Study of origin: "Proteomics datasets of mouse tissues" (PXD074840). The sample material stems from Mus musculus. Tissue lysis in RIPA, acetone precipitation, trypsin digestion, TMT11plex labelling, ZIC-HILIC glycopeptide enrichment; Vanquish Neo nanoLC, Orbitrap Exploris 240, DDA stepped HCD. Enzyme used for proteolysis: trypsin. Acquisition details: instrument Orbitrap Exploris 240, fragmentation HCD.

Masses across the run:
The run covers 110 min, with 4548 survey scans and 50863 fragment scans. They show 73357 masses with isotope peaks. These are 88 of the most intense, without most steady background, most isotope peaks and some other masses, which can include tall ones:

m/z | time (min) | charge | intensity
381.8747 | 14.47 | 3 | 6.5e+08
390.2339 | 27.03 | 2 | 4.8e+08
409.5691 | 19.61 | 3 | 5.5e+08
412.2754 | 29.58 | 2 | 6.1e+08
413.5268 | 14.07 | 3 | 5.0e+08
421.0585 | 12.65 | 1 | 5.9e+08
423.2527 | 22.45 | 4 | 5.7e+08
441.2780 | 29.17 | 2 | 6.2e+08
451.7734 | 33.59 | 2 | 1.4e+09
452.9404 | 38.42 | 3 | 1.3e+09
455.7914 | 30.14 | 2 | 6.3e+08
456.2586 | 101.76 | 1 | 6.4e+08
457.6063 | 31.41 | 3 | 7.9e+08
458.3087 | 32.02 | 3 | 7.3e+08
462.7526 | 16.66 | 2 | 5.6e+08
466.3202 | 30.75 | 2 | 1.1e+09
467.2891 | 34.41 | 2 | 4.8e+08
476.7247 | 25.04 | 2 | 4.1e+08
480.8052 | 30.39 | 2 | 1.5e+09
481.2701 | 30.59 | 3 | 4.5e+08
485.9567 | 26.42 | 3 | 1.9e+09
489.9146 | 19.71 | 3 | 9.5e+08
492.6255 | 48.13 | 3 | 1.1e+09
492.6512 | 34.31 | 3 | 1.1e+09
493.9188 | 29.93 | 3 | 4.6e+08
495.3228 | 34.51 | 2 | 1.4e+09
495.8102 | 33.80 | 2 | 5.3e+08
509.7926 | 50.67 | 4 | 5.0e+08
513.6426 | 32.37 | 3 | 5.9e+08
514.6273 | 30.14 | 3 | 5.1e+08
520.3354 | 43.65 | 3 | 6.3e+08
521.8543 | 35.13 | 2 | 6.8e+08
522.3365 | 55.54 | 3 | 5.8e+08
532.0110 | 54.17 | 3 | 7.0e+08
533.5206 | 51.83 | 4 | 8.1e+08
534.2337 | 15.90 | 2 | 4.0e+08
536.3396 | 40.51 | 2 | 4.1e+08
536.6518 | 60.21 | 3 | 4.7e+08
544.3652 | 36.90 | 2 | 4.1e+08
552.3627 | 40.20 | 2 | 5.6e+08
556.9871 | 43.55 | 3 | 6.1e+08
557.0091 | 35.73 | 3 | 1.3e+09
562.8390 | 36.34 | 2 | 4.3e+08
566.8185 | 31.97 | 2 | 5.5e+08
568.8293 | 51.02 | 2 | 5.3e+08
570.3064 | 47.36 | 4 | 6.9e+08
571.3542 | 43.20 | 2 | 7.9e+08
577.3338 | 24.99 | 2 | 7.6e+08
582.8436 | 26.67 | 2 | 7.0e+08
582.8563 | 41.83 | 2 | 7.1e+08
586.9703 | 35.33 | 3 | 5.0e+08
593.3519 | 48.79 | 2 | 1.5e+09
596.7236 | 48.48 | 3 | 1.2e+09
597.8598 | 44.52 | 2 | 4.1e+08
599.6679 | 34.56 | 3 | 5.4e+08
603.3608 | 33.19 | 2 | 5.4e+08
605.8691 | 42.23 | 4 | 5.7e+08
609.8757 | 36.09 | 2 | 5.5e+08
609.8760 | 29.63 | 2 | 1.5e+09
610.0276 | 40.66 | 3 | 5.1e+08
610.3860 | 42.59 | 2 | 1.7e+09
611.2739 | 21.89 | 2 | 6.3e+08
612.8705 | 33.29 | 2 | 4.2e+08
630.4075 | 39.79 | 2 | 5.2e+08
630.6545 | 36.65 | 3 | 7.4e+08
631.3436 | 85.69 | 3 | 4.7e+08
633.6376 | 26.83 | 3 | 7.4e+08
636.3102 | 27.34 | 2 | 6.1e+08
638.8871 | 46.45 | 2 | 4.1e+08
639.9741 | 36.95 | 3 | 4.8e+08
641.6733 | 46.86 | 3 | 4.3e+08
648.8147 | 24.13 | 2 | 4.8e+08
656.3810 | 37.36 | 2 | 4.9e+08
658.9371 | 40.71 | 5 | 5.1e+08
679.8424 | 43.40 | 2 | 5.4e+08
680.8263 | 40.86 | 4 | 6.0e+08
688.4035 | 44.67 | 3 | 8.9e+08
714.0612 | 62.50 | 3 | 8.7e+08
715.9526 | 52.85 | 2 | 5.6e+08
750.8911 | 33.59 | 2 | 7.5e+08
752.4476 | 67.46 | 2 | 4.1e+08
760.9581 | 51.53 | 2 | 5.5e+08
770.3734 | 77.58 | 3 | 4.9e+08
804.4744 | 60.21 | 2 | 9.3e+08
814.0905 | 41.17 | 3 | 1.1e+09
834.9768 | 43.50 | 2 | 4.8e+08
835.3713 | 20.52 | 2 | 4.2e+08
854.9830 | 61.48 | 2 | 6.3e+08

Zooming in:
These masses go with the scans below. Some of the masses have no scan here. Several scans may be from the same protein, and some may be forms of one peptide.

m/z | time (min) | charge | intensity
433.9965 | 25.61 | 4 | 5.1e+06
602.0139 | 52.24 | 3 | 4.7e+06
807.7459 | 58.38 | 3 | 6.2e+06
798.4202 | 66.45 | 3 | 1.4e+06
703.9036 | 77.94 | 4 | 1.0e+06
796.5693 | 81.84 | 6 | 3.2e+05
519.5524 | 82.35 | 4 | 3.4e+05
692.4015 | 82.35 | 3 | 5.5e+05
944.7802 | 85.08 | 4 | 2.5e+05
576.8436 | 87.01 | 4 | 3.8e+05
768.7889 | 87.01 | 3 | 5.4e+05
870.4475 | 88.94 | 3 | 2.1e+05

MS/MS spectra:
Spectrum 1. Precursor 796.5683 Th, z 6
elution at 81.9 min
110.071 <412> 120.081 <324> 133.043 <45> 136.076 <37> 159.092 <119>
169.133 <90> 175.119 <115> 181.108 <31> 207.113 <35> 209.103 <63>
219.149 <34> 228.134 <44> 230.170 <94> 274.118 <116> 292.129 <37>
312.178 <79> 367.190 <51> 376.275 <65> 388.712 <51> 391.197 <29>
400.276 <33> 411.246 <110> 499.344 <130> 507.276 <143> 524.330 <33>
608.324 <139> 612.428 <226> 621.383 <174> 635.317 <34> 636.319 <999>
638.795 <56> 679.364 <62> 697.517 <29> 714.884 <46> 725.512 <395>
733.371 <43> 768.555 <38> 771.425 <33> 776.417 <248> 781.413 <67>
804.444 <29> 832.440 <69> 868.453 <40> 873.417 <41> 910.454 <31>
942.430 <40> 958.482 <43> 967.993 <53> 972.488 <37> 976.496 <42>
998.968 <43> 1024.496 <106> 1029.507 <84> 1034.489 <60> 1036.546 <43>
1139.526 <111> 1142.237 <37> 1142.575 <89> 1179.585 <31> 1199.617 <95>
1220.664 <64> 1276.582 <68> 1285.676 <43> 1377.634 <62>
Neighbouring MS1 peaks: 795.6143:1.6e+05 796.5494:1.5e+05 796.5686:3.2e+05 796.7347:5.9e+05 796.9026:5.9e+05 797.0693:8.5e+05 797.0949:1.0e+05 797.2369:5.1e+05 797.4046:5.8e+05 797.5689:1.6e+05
Peak assignments: y1 +R 175.119, y2 +H 312.178, y3 +V 411.246, y4 +I 524.330, y5 +P 621.383, y6 +C[Carbamidomethyl] 781.413, y7 +E 910.454, y8 +N 1024.496, y9 +D 1139.526, y10 +H 1276.582, y10++ 638.795, y11 +T 1377.634, y15++ 942.430, y16++ +L 998.968, y17++ +A 1034.489, y29+++ 1142.237, b3 +[TMT6plex]-YGG 507.276, b4 +E 636.319, b5 +P 733.371, b6 +V 832.440, b8 +GS 976.496, b22++ 1285.676, b8-H2O 958.482, a4 608.324, a6 804.444, internal-AH-CO 181.108, internal-AH 209.103, internal-VQ 228.134, internal-GSF-H2O 274.118, internal-GSF 292.129, internal-VGSF 391.197, Imm-H 110.071, Imm-F 120.081, Imm-C(cam) 133.043, Imm-Y 136.076, whole tag 230.170, y29+++ 13C 1142.575
Top candidate: [TMT6plex]-YGGEPVGSFVQPC[Carbamidomethyl]LRPLMPAIAHALFMDITHDNEC[Carbamidomethyl]PIVHR - 99%
Protein: Glycogen debranching enzyme (Agl, F8VPN4)

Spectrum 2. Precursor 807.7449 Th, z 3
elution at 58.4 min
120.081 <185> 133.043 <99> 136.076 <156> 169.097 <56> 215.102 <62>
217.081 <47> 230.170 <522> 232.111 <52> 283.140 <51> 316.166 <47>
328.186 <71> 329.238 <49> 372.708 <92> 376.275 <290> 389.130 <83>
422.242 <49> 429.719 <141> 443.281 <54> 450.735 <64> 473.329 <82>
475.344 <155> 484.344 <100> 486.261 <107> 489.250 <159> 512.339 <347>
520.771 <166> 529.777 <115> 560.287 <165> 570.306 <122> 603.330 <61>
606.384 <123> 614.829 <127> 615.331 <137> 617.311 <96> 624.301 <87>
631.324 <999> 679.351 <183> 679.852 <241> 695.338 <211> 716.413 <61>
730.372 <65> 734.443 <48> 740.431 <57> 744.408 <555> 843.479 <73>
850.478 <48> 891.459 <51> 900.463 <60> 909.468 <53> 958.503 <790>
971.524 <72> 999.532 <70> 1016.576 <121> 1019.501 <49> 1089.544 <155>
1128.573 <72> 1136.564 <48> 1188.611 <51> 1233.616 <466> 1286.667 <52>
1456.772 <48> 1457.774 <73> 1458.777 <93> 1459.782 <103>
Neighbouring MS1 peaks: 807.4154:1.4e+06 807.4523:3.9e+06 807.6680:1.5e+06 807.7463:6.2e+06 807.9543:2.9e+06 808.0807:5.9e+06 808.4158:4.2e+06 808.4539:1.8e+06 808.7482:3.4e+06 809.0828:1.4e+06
Peak assignments: y8 1136.564, y9 +P 1233.616, y9++ 617.311, b3 +[TMT6plex]-SGD 489.250, b4 +A 560.287, b5 +A 631.324, b6 +I 744.408, b7 +V 843.479, b8 +D 958.503, b9 +M 1089.544, b10 +V 1188.611, b13++ +PGK[TMT6plex] 850.478, y2-H2O 217.081, a5 603.330, a6 716.413, internal-IVD 328.186, internal-PMC[Carbamidomethyl] 389.130, internal-PGK[TMT6plex] 512.339, internal-PGK[TMT6plex]PM 740.431, internal-PGK[TMT6plex]PMC[Carbamidomethyl] 900.463, Imm-C(cam) 133.043, whole tag 230.170
Top candidate: [TMT6plex]-SGDAAIVDMVPGK[TMT6plex]PMC[Carbamidomethyl]VES - 99%
Protein: Elongation factor 1-alpha 1 (Eef1a1, P10126)

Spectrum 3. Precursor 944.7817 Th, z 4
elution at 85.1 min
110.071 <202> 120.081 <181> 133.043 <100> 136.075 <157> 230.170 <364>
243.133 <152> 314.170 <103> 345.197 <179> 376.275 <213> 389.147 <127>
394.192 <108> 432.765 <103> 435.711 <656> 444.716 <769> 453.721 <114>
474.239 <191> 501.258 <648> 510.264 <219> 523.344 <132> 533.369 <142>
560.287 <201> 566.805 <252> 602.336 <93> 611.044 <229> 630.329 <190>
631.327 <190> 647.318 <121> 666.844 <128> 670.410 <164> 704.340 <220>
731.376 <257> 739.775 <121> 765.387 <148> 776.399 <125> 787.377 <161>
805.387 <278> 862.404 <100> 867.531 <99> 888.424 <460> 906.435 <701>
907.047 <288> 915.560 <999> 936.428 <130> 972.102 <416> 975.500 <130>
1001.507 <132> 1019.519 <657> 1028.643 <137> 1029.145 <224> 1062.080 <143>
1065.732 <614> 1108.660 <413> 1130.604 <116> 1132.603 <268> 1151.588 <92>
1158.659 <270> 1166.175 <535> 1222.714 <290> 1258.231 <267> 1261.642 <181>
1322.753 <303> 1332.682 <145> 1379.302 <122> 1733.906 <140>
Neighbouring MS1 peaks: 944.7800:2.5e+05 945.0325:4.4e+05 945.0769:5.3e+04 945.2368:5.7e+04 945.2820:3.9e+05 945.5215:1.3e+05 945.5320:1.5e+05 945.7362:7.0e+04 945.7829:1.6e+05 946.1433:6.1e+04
Peak assignments: y7 1065.732, y7++ 533.369, y14++ 915.560, y15++ +L 972.102, y16++ +I 1028.643, y17++ +C[Carbamidomethyl] 1108.660, y18++ +D 1166.175, y19++ +L 1222.714, y20++ +A 1258.231, y21++ +E 1322.753, y22++ +L 1379.302, b1 +[TMT6plex]-D 345.197, b4 +GSA 560.287, b5 +S 647.318, b6 +G 704.340, b7 +T 805.387, b8 +T 906.435, b9 +L 1019.519, b10 +L 1132.603, b11 +E 1261.642, b12 +A 1332.682, y14-NH3++ 907.047, b7-H2O 787.377, b8-H2O 888.424, b9-H2O 1001.507, internal-LE 243.133, internal-LEA 314.170, internal-LDC[Carbamidomethyl] 389.147, Imm-C(cam) 133.043, whole tag 230.170, y16++ 13C 1029.145
Top candidate: [TMT6plex]-DGSASGTTLLEALDC[Carbamidomethyl]ILPPTRPTDK[TMT6plex]PLRLPL - 99%
Protein: Elongation factor 1-alpha 1 (Eef1a1, P10126)

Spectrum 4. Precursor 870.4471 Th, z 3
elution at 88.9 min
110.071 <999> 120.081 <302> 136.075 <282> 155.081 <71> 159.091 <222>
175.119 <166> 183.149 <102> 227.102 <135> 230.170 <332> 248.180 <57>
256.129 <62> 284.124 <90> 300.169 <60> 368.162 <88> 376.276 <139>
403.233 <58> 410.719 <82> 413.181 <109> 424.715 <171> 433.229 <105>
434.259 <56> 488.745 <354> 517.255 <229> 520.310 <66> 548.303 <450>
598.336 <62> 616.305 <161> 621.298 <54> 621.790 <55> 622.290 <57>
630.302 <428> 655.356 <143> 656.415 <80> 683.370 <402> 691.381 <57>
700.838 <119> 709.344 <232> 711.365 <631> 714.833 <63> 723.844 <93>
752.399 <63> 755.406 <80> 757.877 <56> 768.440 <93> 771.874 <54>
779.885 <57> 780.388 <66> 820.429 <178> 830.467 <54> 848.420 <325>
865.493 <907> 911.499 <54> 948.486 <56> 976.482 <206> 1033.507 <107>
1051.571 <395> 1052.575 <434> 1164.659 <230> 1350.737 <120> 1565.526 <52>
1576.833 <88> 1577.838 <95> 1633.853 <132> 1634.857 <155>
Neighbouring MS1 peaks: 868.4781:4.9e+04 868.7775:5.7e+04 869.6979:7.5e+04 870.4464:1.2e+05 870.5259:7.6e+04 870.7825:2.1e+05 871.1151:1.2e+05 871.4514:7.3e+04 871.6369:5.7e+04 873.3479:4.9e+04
Peak assignments: y1 +R 175.119, y4 +YFL 598.336, y5 +G 655.356, y6 +I 768.440, y7 +P 865.493, y8 +W 1051.571, y9 +L 1164.659, y10 +W 1350.737, y12 +PE 1576.833, y13 +G 1633.853, b2 +[TMT6plex]-GF 434.259, b3 +N 548.303, b4 +Y 711.365, b5 +H 848.420, b5++ 424.715, b6 +Q 976.482, b6++ 488.745, b7 +G 1033.507, b7++ 517.255, b9++ +PE 630.302, b11++ +WL 779.885, b9-H2O++ 621.298, b9-NH3++ 621.790, b10-NH3++ 714.833, a3 520.310, a4 683.370, a5 820.429, a6 948.486, internal-GP 155.081, internal-PE 227.102, internal-GPE 284.124, internal-WL 300.169, internal-GYF 368.162, internal-PEW 413.181, internal-PIGYFL 691.381, Imm-H 110.071, Imm-F 120.081, Imm-Y 136.075, Imm-W 159.091, whole tag 230.170, b9-NH3++ 13C 622.290, b11++ 13C 780.388, y8 13C 1052.575, y12 13C 1577.838, y13 13C 1634.857
Top candidate: [TMT6plex]-GFNYHQGPEWLWPIGYFLR - 99%
Protein: Glycogen debranching enzyme (Agl, F8VPN4)

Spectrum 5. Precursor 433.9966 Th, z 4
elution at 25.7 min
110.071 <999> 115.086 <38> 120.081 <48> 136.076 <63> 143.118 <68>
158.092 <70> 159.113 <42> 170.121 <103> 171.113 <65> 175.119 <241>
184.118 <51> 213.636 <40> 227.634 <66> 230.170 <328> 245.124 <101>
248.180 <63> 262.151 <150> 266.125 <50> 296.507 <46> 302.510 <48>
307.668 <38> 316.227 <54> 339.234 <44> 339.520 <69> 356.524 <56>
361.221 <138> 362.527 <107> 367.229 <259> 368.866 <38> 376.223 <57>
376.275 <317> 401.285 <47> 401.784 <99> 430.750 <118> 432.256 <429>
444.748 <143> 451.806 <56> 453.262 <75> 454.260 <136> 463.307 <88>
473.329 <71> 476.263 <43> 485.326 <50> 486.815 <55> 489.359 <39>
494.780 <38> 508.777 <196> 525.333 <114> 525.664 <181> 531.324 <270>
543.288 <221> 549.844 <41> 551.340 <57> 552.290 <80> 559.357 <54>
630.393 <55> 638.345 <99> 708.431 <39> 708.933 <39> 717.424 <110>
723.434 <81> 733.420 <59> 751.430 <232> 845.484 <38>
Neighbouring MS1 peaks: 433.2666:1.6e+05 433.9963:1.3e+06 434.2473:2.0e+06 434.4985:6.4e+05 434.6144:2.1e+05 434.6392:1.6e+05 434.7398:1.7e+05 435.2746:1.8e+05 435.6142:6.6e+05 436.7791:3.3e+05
Peak assignments: y1 +R 175.119, y2 +S 262.151, y3 +V 361.221, y4 +A 432.256, y5 +V 531.324, y6 +V 630.393, y7 +S 717.424, y8 +Q 845.484, b1 +[TMT6plex]-H 367.229, b1++ 184.118, b2 +S 454.260, b2++ 227.634, b4 +PS 638.345, b5 +I 751.430, b6++ +H 444.748, b7++ +Q 508.777, b7+++ 339.520, b8++ +S 552.290, y1-NH3 158.092, y2-NH3 245.124, b5-H2O 733.420, b8-H2O++ 543.288, a1 339.234, a5 723.434, internal-VA-CO 143.118, internal-VA 171.113, internal-HQ 266.125, Imm-H 110.071, whole tag 230.170
Top candidate: [TMT6plex]-HSPSIHQSVVAVSR - 99%
Protein: Glycogen debranching enzyme (Agl, F8VPN4)

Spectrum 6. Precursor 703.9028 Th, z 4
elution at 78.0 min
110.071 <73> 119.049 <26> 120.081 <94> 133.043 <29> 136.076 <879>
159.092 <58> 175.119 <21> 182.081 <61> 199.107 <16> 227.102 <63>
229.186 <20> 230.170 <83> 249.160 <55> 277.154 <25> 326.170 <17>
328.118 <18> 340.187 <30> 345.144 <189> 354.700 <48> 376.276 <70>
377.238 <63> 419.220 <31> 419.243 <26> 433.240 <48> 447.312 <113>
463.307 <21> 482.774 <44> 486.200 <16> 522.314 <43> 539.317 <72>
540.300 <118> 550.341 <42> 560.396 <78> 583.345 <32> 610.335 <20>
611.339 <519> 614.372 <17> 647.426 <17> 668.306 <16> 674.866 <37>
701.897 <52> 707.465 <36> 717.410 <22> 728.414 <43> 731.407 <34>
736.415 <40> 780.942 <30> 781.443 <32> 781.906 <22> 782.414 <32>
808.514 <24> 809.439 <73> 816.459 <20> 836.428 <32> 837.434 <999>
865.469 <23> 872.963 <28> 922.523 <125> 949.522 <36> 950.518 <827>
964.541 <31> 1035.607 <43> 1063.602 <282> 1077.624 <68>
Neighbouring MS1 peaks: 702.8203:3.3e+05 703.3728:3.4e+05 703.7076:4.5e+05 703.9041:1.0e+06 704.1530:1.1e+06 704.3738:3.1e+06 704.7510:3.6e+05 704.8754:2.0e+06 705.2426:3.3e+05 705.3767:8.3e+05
Peak assignments: y1 +K[TMT6plex] 376.276, y2 +A 447.312, y3 +L 560.396, y4 +F 707.465, y5 +T 808.514, b4 614.372, b5 +N 728.414, b6 +H 865.469, b6++ 433.240, b7 +V 964.541, b7++ 482.774, b8 +L 1077.624, b8++ 539.317, b11++ +PLD 701.897, b12++ +C[Carbamidomethyl] 781.906, b14-H2O++ 872.963, Imm-H 110.071, Imm-F 120.081, Imm-C(cam) 133.043, whole tag 230.170, b12++ 13C 782.414
Top candidate: [TMT6plex]-IGVDNHVLPLDC[Carbamidomethyl]VTLQTFLAK[TMT6plex] as its M+1 isotope - 99%
Protein: Glycogen debranching enzyme (Agl, F8VPN4)

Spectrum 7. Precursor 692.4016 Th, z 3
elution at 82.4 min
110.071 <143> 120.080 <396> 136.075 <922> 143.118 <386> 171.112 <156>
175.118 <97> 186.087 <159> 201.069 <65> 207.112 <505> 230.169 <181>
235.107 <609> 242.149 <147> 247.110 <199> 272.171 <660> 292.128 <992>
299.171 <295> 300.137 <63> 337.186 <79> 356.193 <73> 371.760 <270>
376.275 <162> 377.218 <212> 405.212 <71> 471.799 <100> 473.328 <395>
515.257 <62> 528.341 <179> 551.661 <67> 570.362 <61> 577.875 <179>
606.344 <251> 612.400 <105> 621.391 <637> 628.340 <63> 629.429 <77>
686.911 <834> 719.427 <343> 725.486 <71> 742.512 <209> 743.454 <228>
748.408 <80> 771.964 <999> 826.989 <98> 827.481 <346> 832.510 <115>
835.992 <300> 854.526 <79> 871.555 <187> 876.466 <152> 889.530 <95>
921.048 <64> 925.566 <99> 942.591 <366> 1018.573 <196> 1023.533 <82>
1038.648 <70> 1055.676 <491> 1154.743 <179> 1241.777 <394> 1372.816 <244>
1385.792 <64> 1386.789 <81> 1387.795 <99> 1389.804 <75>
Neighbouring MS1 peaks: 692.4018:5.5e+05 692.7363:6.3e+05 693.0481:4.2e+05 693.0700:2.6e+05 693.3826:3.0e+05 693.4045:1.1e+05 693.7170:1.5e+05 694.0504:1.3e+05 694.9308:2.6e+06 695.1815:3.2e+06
Peak assignments: y1 +K[TMT6plex] 376.275, y2 +P 473.328, y3 +R 629.429, y4 +I 742.512, y4++ 371.760, y5 +E 871.555, y6 +A 942.591, y6++ 471.799, y7 +L 1055.676, y7++ 528.341, y8 +V 1154.743, y8++ 577.875, y9 +S 1241.777, y9++ 621.391, y10 +M 1372.816, y10++ 686.911, y11++ +L 743.454, y12++ +G 771.964, y13++ +Q 835.992, y15++ +GL 921.048, b2 +YA 235.107, b3 +G 292.128, b4 +L 405.212, y3-NH3 612.400, y4-NH3 725.486, y5-NH3 854.526, y6-NH3 925.566, y7-NH3 1038.648, y13-H2O++ 826.989, y13-NH3++ 827.481, b5-H2O 515.257, a2 207.112, a4 377.218, internal-GL-CO 143.118, internal-GL 171.112, internal-QG 186.087, internal-LQ 242.149, internal-GLQ 299.171, internal-GLQG 356.193, Imm-Y 136.075, whole tag 230.169
Top candidate: YAGLQGLMSVLAEIRPK[TMT6plex] - 99%
Protein: Glycogen debranching enzyme (Agl, F8VPN4)

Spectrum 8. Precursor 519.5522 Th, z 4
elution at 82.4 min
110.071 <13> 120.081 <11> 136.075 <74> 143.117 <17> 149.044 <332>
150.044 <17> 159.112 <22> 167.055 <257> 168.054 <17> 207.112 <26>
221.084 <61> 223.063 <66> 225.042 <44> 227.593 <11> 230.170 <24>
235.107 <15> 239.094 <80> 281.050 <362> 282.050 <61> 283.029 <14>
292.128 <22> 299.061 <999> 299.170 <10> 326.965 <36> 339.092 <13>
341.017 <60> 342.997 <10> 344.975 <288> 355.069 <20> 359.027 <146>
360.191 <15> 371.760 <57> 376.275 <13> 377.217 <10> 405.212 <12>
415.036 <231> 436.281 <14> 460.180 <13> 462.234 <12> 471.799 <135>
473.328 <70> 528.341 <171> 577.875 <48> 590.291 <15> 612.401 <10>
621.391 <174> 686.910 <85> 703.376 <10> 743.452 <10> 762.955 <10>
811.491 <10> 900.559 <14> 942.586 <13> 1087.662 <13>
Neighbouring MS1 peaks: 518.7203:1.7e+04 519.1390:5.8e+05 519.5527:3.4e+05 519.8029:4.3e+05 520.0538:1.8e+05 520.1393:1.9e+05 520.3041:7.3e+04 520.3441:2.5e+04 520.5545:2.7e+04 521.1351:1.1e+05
Same neutral mass as scan 7, at another charge and at about the same time. Recurring here: scan 7's y4++, y6, y6++, y7++, y8++, y9++, y10++ and y11++.
Peak assignments: y1 +K[TMT6plex] 376.275, y2 +P 473.328, y4++ +IR 371.760, y5++ +E 436.281, y6 +A 942.586, y6++ 471.799, y7++ +L 528.341, y8++ +V 577.875, y9++ +S 621.391, y10++ +M 686.910, y11++ +L 743.452, b2 +YA 235.107, b3 +G 292.128, b4 +L 405.212, b6 +QG 590.291, b7 +L 703.376, y3-NH3 612.401, y12-H2O++ 762.955, a2 207.112, a4 377.217, internal-GLQ 299.170, Imm-Y 136.075, whole tag 230.170
Top candidate: YAGLQGLMSVLAEIRPK[TMT6plex] - 99%
Protein: Glycogen debranching enzyme (Agl, F8VPN4)

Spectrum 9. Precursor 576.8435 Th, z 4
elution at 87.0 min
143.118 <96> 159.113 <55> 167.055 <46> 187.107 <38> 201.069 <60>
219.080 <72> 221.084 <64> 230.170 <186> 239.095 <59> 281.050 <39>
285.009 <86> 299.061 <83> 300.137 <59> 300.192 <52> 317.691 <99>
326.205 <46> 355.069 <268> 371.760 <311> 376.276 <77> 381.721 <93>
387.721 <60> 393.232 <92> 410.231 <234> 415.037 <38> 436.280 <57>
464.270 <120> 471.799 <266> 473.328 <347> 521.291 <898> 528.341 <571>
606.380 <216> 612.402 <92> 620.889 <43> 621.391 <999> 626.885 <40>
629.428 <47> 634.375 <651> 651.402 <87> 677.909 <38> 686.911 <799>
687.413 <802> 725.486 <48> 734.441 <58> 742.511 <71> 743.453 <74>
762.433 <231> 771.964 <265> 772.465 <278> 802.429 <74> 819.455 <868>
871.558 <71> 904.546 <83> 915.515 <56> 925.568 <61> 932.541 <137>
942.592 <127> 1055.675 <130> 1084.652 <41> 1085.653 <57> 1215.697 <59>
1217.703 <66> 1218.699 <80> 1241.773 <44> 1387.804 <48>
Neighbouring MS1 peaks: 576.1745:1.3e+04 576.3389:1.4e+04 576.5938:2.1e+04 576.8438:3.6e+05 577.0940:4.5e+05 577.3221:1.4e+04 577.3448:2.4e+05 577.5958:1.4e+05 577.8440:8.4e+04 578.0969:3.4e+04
Against scan 7, the neutral mass is about 229.16 Da heavier. Recurring here: that scan's y6++, y7, y7++, y9, y9++, y10++, y11++ and y12++. Moved by the same mass: that scan's b2 to 464.270, b3 to 521.291, b4 to 634.375.
Peak assignments: y1 +K[TMT6plex] 376.276, y2 +P 473.328, y3 +R 629.428, y4 +I 742.511, y4++ 371.760, y5 +E 871.558, y5++ 436.280, y6 +A 942.592, y6++ 471.799, y7 +L 1055.675, y7++ 528.341, y9 +SV 1241.773, y9++ 621.391, y10++ +M 686.911, y11++ +L 743.453, y12++ +G 771.964, b1 +[TMT6plex]-Y 393.232, b2 +A 464.270, b3 +G 521.291, b4 +L 634.375, b5 +Q 762.433, b6 +G 819.455, b7 +L 932.541, y3-NH3 612.402, y4-NH3 725.486, y6-NH3 925.568, y10-H2O++ 677.909, b6-NH3 802.429, b7-NH3 915.515, a4 606.380, a5 734.441, a7 904.546, internal-SV-CO 159.113, internal-SV 187.107, internal-MS-H2O 201.069, internal-MS 219.080, internal-SVL 300.192, whole tag 230.170, y10++ 13C 687.413, y12++ 13C 772.465
Top candidate: [TMT6plex]-YAGLQGLMSVLAEIRPK[TMT6plex] - 99%
Protein: Glycogen debranching enzyme (Agl, F8VPN4)

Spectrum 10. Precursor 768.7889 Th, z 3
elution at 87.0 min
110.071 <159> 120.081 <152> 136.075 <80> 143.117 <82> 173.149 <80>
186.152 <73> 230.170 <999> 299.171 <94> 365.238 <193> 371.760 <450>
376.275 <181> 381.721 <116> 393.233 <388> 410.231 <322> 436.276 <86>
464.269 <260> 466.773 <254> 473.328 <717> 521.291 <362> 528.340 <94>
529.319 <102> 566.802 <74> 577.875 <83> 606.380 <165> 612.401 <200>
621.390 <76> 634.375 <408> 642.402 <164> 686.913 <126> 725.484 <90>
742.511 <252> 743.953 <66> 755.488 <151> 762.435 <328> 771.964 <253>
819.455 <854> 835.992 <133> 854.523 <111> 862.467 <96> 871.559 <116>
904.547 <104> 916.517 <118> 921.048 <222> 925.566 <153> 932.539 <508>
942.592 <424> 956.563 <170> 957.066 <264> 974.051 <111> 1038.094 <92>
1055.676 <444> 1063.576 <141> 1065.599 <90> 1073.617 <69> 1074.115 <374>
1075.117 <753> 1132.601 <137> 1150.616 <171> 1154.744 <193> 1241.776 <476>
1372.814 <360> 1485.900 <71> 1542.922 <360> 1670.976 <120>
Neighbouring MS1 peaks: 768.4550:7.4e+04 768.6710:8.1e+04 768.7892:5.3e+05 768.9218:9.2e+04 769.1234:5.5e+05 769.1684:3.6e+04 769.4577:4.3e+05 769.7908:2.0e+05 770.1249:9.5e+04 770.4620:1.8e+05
Same neutral mass as scan 9, at another charge and at about the same time. Shared peaks include scan 9's y5, y6, y7, y7++, y9, y9++, y10++ and y12++.
Peak assignments: y1 +K[TMT6plex] 376.275, y2 +P 473.328, y4 +IR 742.511, y4++ 371.760, y5 +E 871.559, y6 +A 942.592, y7 +L 1055.676, y7++ 528.340, y8 +V 1154.744, y8++ 577.875, y9 +S 1241.776, y9++ 621.390, y10 +M 1372.814, y10++ 686.913, y11 +L 1485.900, y12 +G 1542.922, y12++ 771.964, y13 +Q 1670.976, y13++ 835.992, y15++ +GL 921.048, y16++ +A 956.563, b1 +[TMT6plex]-Y 393.233, b2 +A 464.269, b3 +G 521.291, b4 +L 634.375, b5 +Q 762.435, b6 +G 819.455, b7 +L 932.539, b8 +M 1063.576, b9 +S 1150.616, b15++ 916.517, y3-NH3 612.401, y4-NH3 725.484, y5-NH3 854.523, y6-NH3 925.566, b9-H2O 1132.601, a1 365.238, a4 606.380, a7 904.547, internal-GLQ 299.171, Imm-Y 136.075, whole tag 230.170, y16++ 13C 957.066
Top candidate: [TMT6plex]-YAGLQGLMSVLAEIRPK[TMT6plex] - 99%
Protein: Glycogen debranching enzyme (Agl, F8VPN4)

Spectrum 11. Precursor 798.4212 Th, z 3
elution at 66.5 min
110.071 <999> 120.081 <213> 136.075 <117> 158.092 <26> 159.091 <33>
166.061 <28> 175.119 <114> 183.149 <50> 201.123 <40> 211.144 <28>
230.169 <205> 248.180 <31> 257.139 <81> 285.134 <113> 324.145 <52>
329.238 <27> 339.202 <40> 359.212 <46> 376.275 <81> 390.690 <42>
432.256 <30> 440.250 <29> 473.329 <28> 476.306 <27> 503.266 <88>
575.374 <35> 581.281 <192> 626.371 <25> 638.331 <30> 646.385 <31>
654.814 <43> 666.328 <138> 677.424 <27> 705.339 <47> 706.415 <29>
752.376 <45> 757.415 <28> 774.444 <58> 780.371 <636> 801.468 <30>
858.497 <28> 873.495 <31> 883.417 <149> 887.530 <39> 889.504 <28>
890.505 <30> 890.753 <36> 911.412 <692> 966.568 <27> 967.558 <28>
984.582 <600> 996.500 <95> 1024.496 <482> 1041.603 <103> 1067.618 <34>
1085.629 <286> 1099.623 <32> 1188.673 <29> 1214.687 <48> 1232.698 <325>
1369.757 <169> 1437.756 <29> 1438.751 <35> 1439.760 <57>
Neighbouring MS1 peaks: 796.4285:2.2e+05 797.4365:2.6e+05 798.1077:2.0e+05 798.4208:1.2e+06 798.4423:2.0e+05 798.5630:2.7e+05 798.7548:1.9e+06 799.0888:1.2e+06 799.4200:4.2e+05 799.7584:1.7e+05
Peak assignments: y1 +R 175.119, y4 +GLS 432.256, y6 +TL 646.385, y7 +Q 774.444, y8 +L 887.530, y9 +P 984.582, y10 +T 1085.629, y11 +F 1232.698, y12 +H 1369.757, b1 +[TMT6plex]-E 359.212, b3 +SG 503.266, b4 +Y 666.328, b5 +N 780.371, b6 +M 911.412, b7 +I 1024.496, b8++ +H 581.281, b9++ +F 654.814, b10++ +T 705.339, y1-NH3 158.092, y7-NH3 757.415, y9-H2O 966.568, y9-NH3 967.558, y10-H2O 1067.618, y11-H2O 1214.687, a4 638.331, a5 752.376, a6 883.417, a7 996.500, internal-PL-CO 183.149, internal-LS 201.123, internal-PL 211.144, internal-HF-CO 257.139, internal-HF 285.134, internal-PLQ 339.202, internal-TPLQ 440.250, Imm-H 110.071, Imm-F 120.081, Imm-Y 136.075, whole tag 230.169
Top candidate: [TMT6plex]-ESGYNMIHFTPLQTLGLSR - 99%
Protein: Glycogen debranching enzyme (Agl, F8VPN4)

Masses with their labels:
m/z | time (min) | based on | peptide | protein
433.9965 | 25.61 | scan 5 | [TMT6plex]-HSPSIHQSVVAVSR | Agl
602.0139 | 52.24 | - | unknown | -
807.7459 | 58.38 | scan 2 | [TMT6plex]-SGDAAIVDMVPGK[TMT6plex]PMC[Carbamidomethyl]VES | Eef1a1
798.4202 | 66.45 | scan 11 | [TMT6plex]-ESGYNMIHFTPLQTLGLSR | Agl
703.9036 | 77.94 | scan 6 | [TMT6plex]-IGVDNHVLPLDC[Carbamidomethyl]VTLQTFLAK[TMT6plex] as its M+1 isotope | Agl
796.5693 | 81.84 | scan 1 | [TMT6plex]-YGGEPVGSFVQPC[Carbamidomethyl]LRPLMPAIAHALFMDITHDNEC[Carbamidomethyl]PIVHR | Agl
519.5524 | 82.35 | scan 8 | YAGLQGLMSVLAEIRPK[TMT6plex] | Agl
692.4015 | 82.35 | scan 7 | YAGLQGLMSVLAEIRPK[TMT6plex] | Agl
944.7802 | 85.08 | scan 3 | [TMT6plex]-DGSASGTTLLEALDC[Carbamidomethyl]ILPPTRPTDK[TMT6plex]PLRLPL | Eef1a1
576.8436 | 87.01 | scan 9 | [TMT6plex]-YAGLQGLMSVLAEIRPK[TMT6plex] | Agl
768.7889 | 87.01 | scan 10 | [TMT6plex]-YAGLQGLMSVLAEIRPK[TMT6plex] | Agl
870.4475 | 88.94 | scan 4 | [TMT6plex]-GFNYHQGPEWLWPIGYFLR | Agl

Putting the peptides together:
- Scans 1, 4, 5, 6, 7, 8, 9, 10 and 11: 6 peptides of Glycogen debranching enzyme (Agl, F8VPN4). These scans cover residues 115-135, 152-170, 596-635, 735-748, 933-949 and 1442-1460 of its 1532 residues.
- Scans 2 and 3: 2 peptides of Elongation factor 1-alpha 1 (Eef1a1, P10126). These scans cover residues 220-250 and 396-414 of its 462 residues.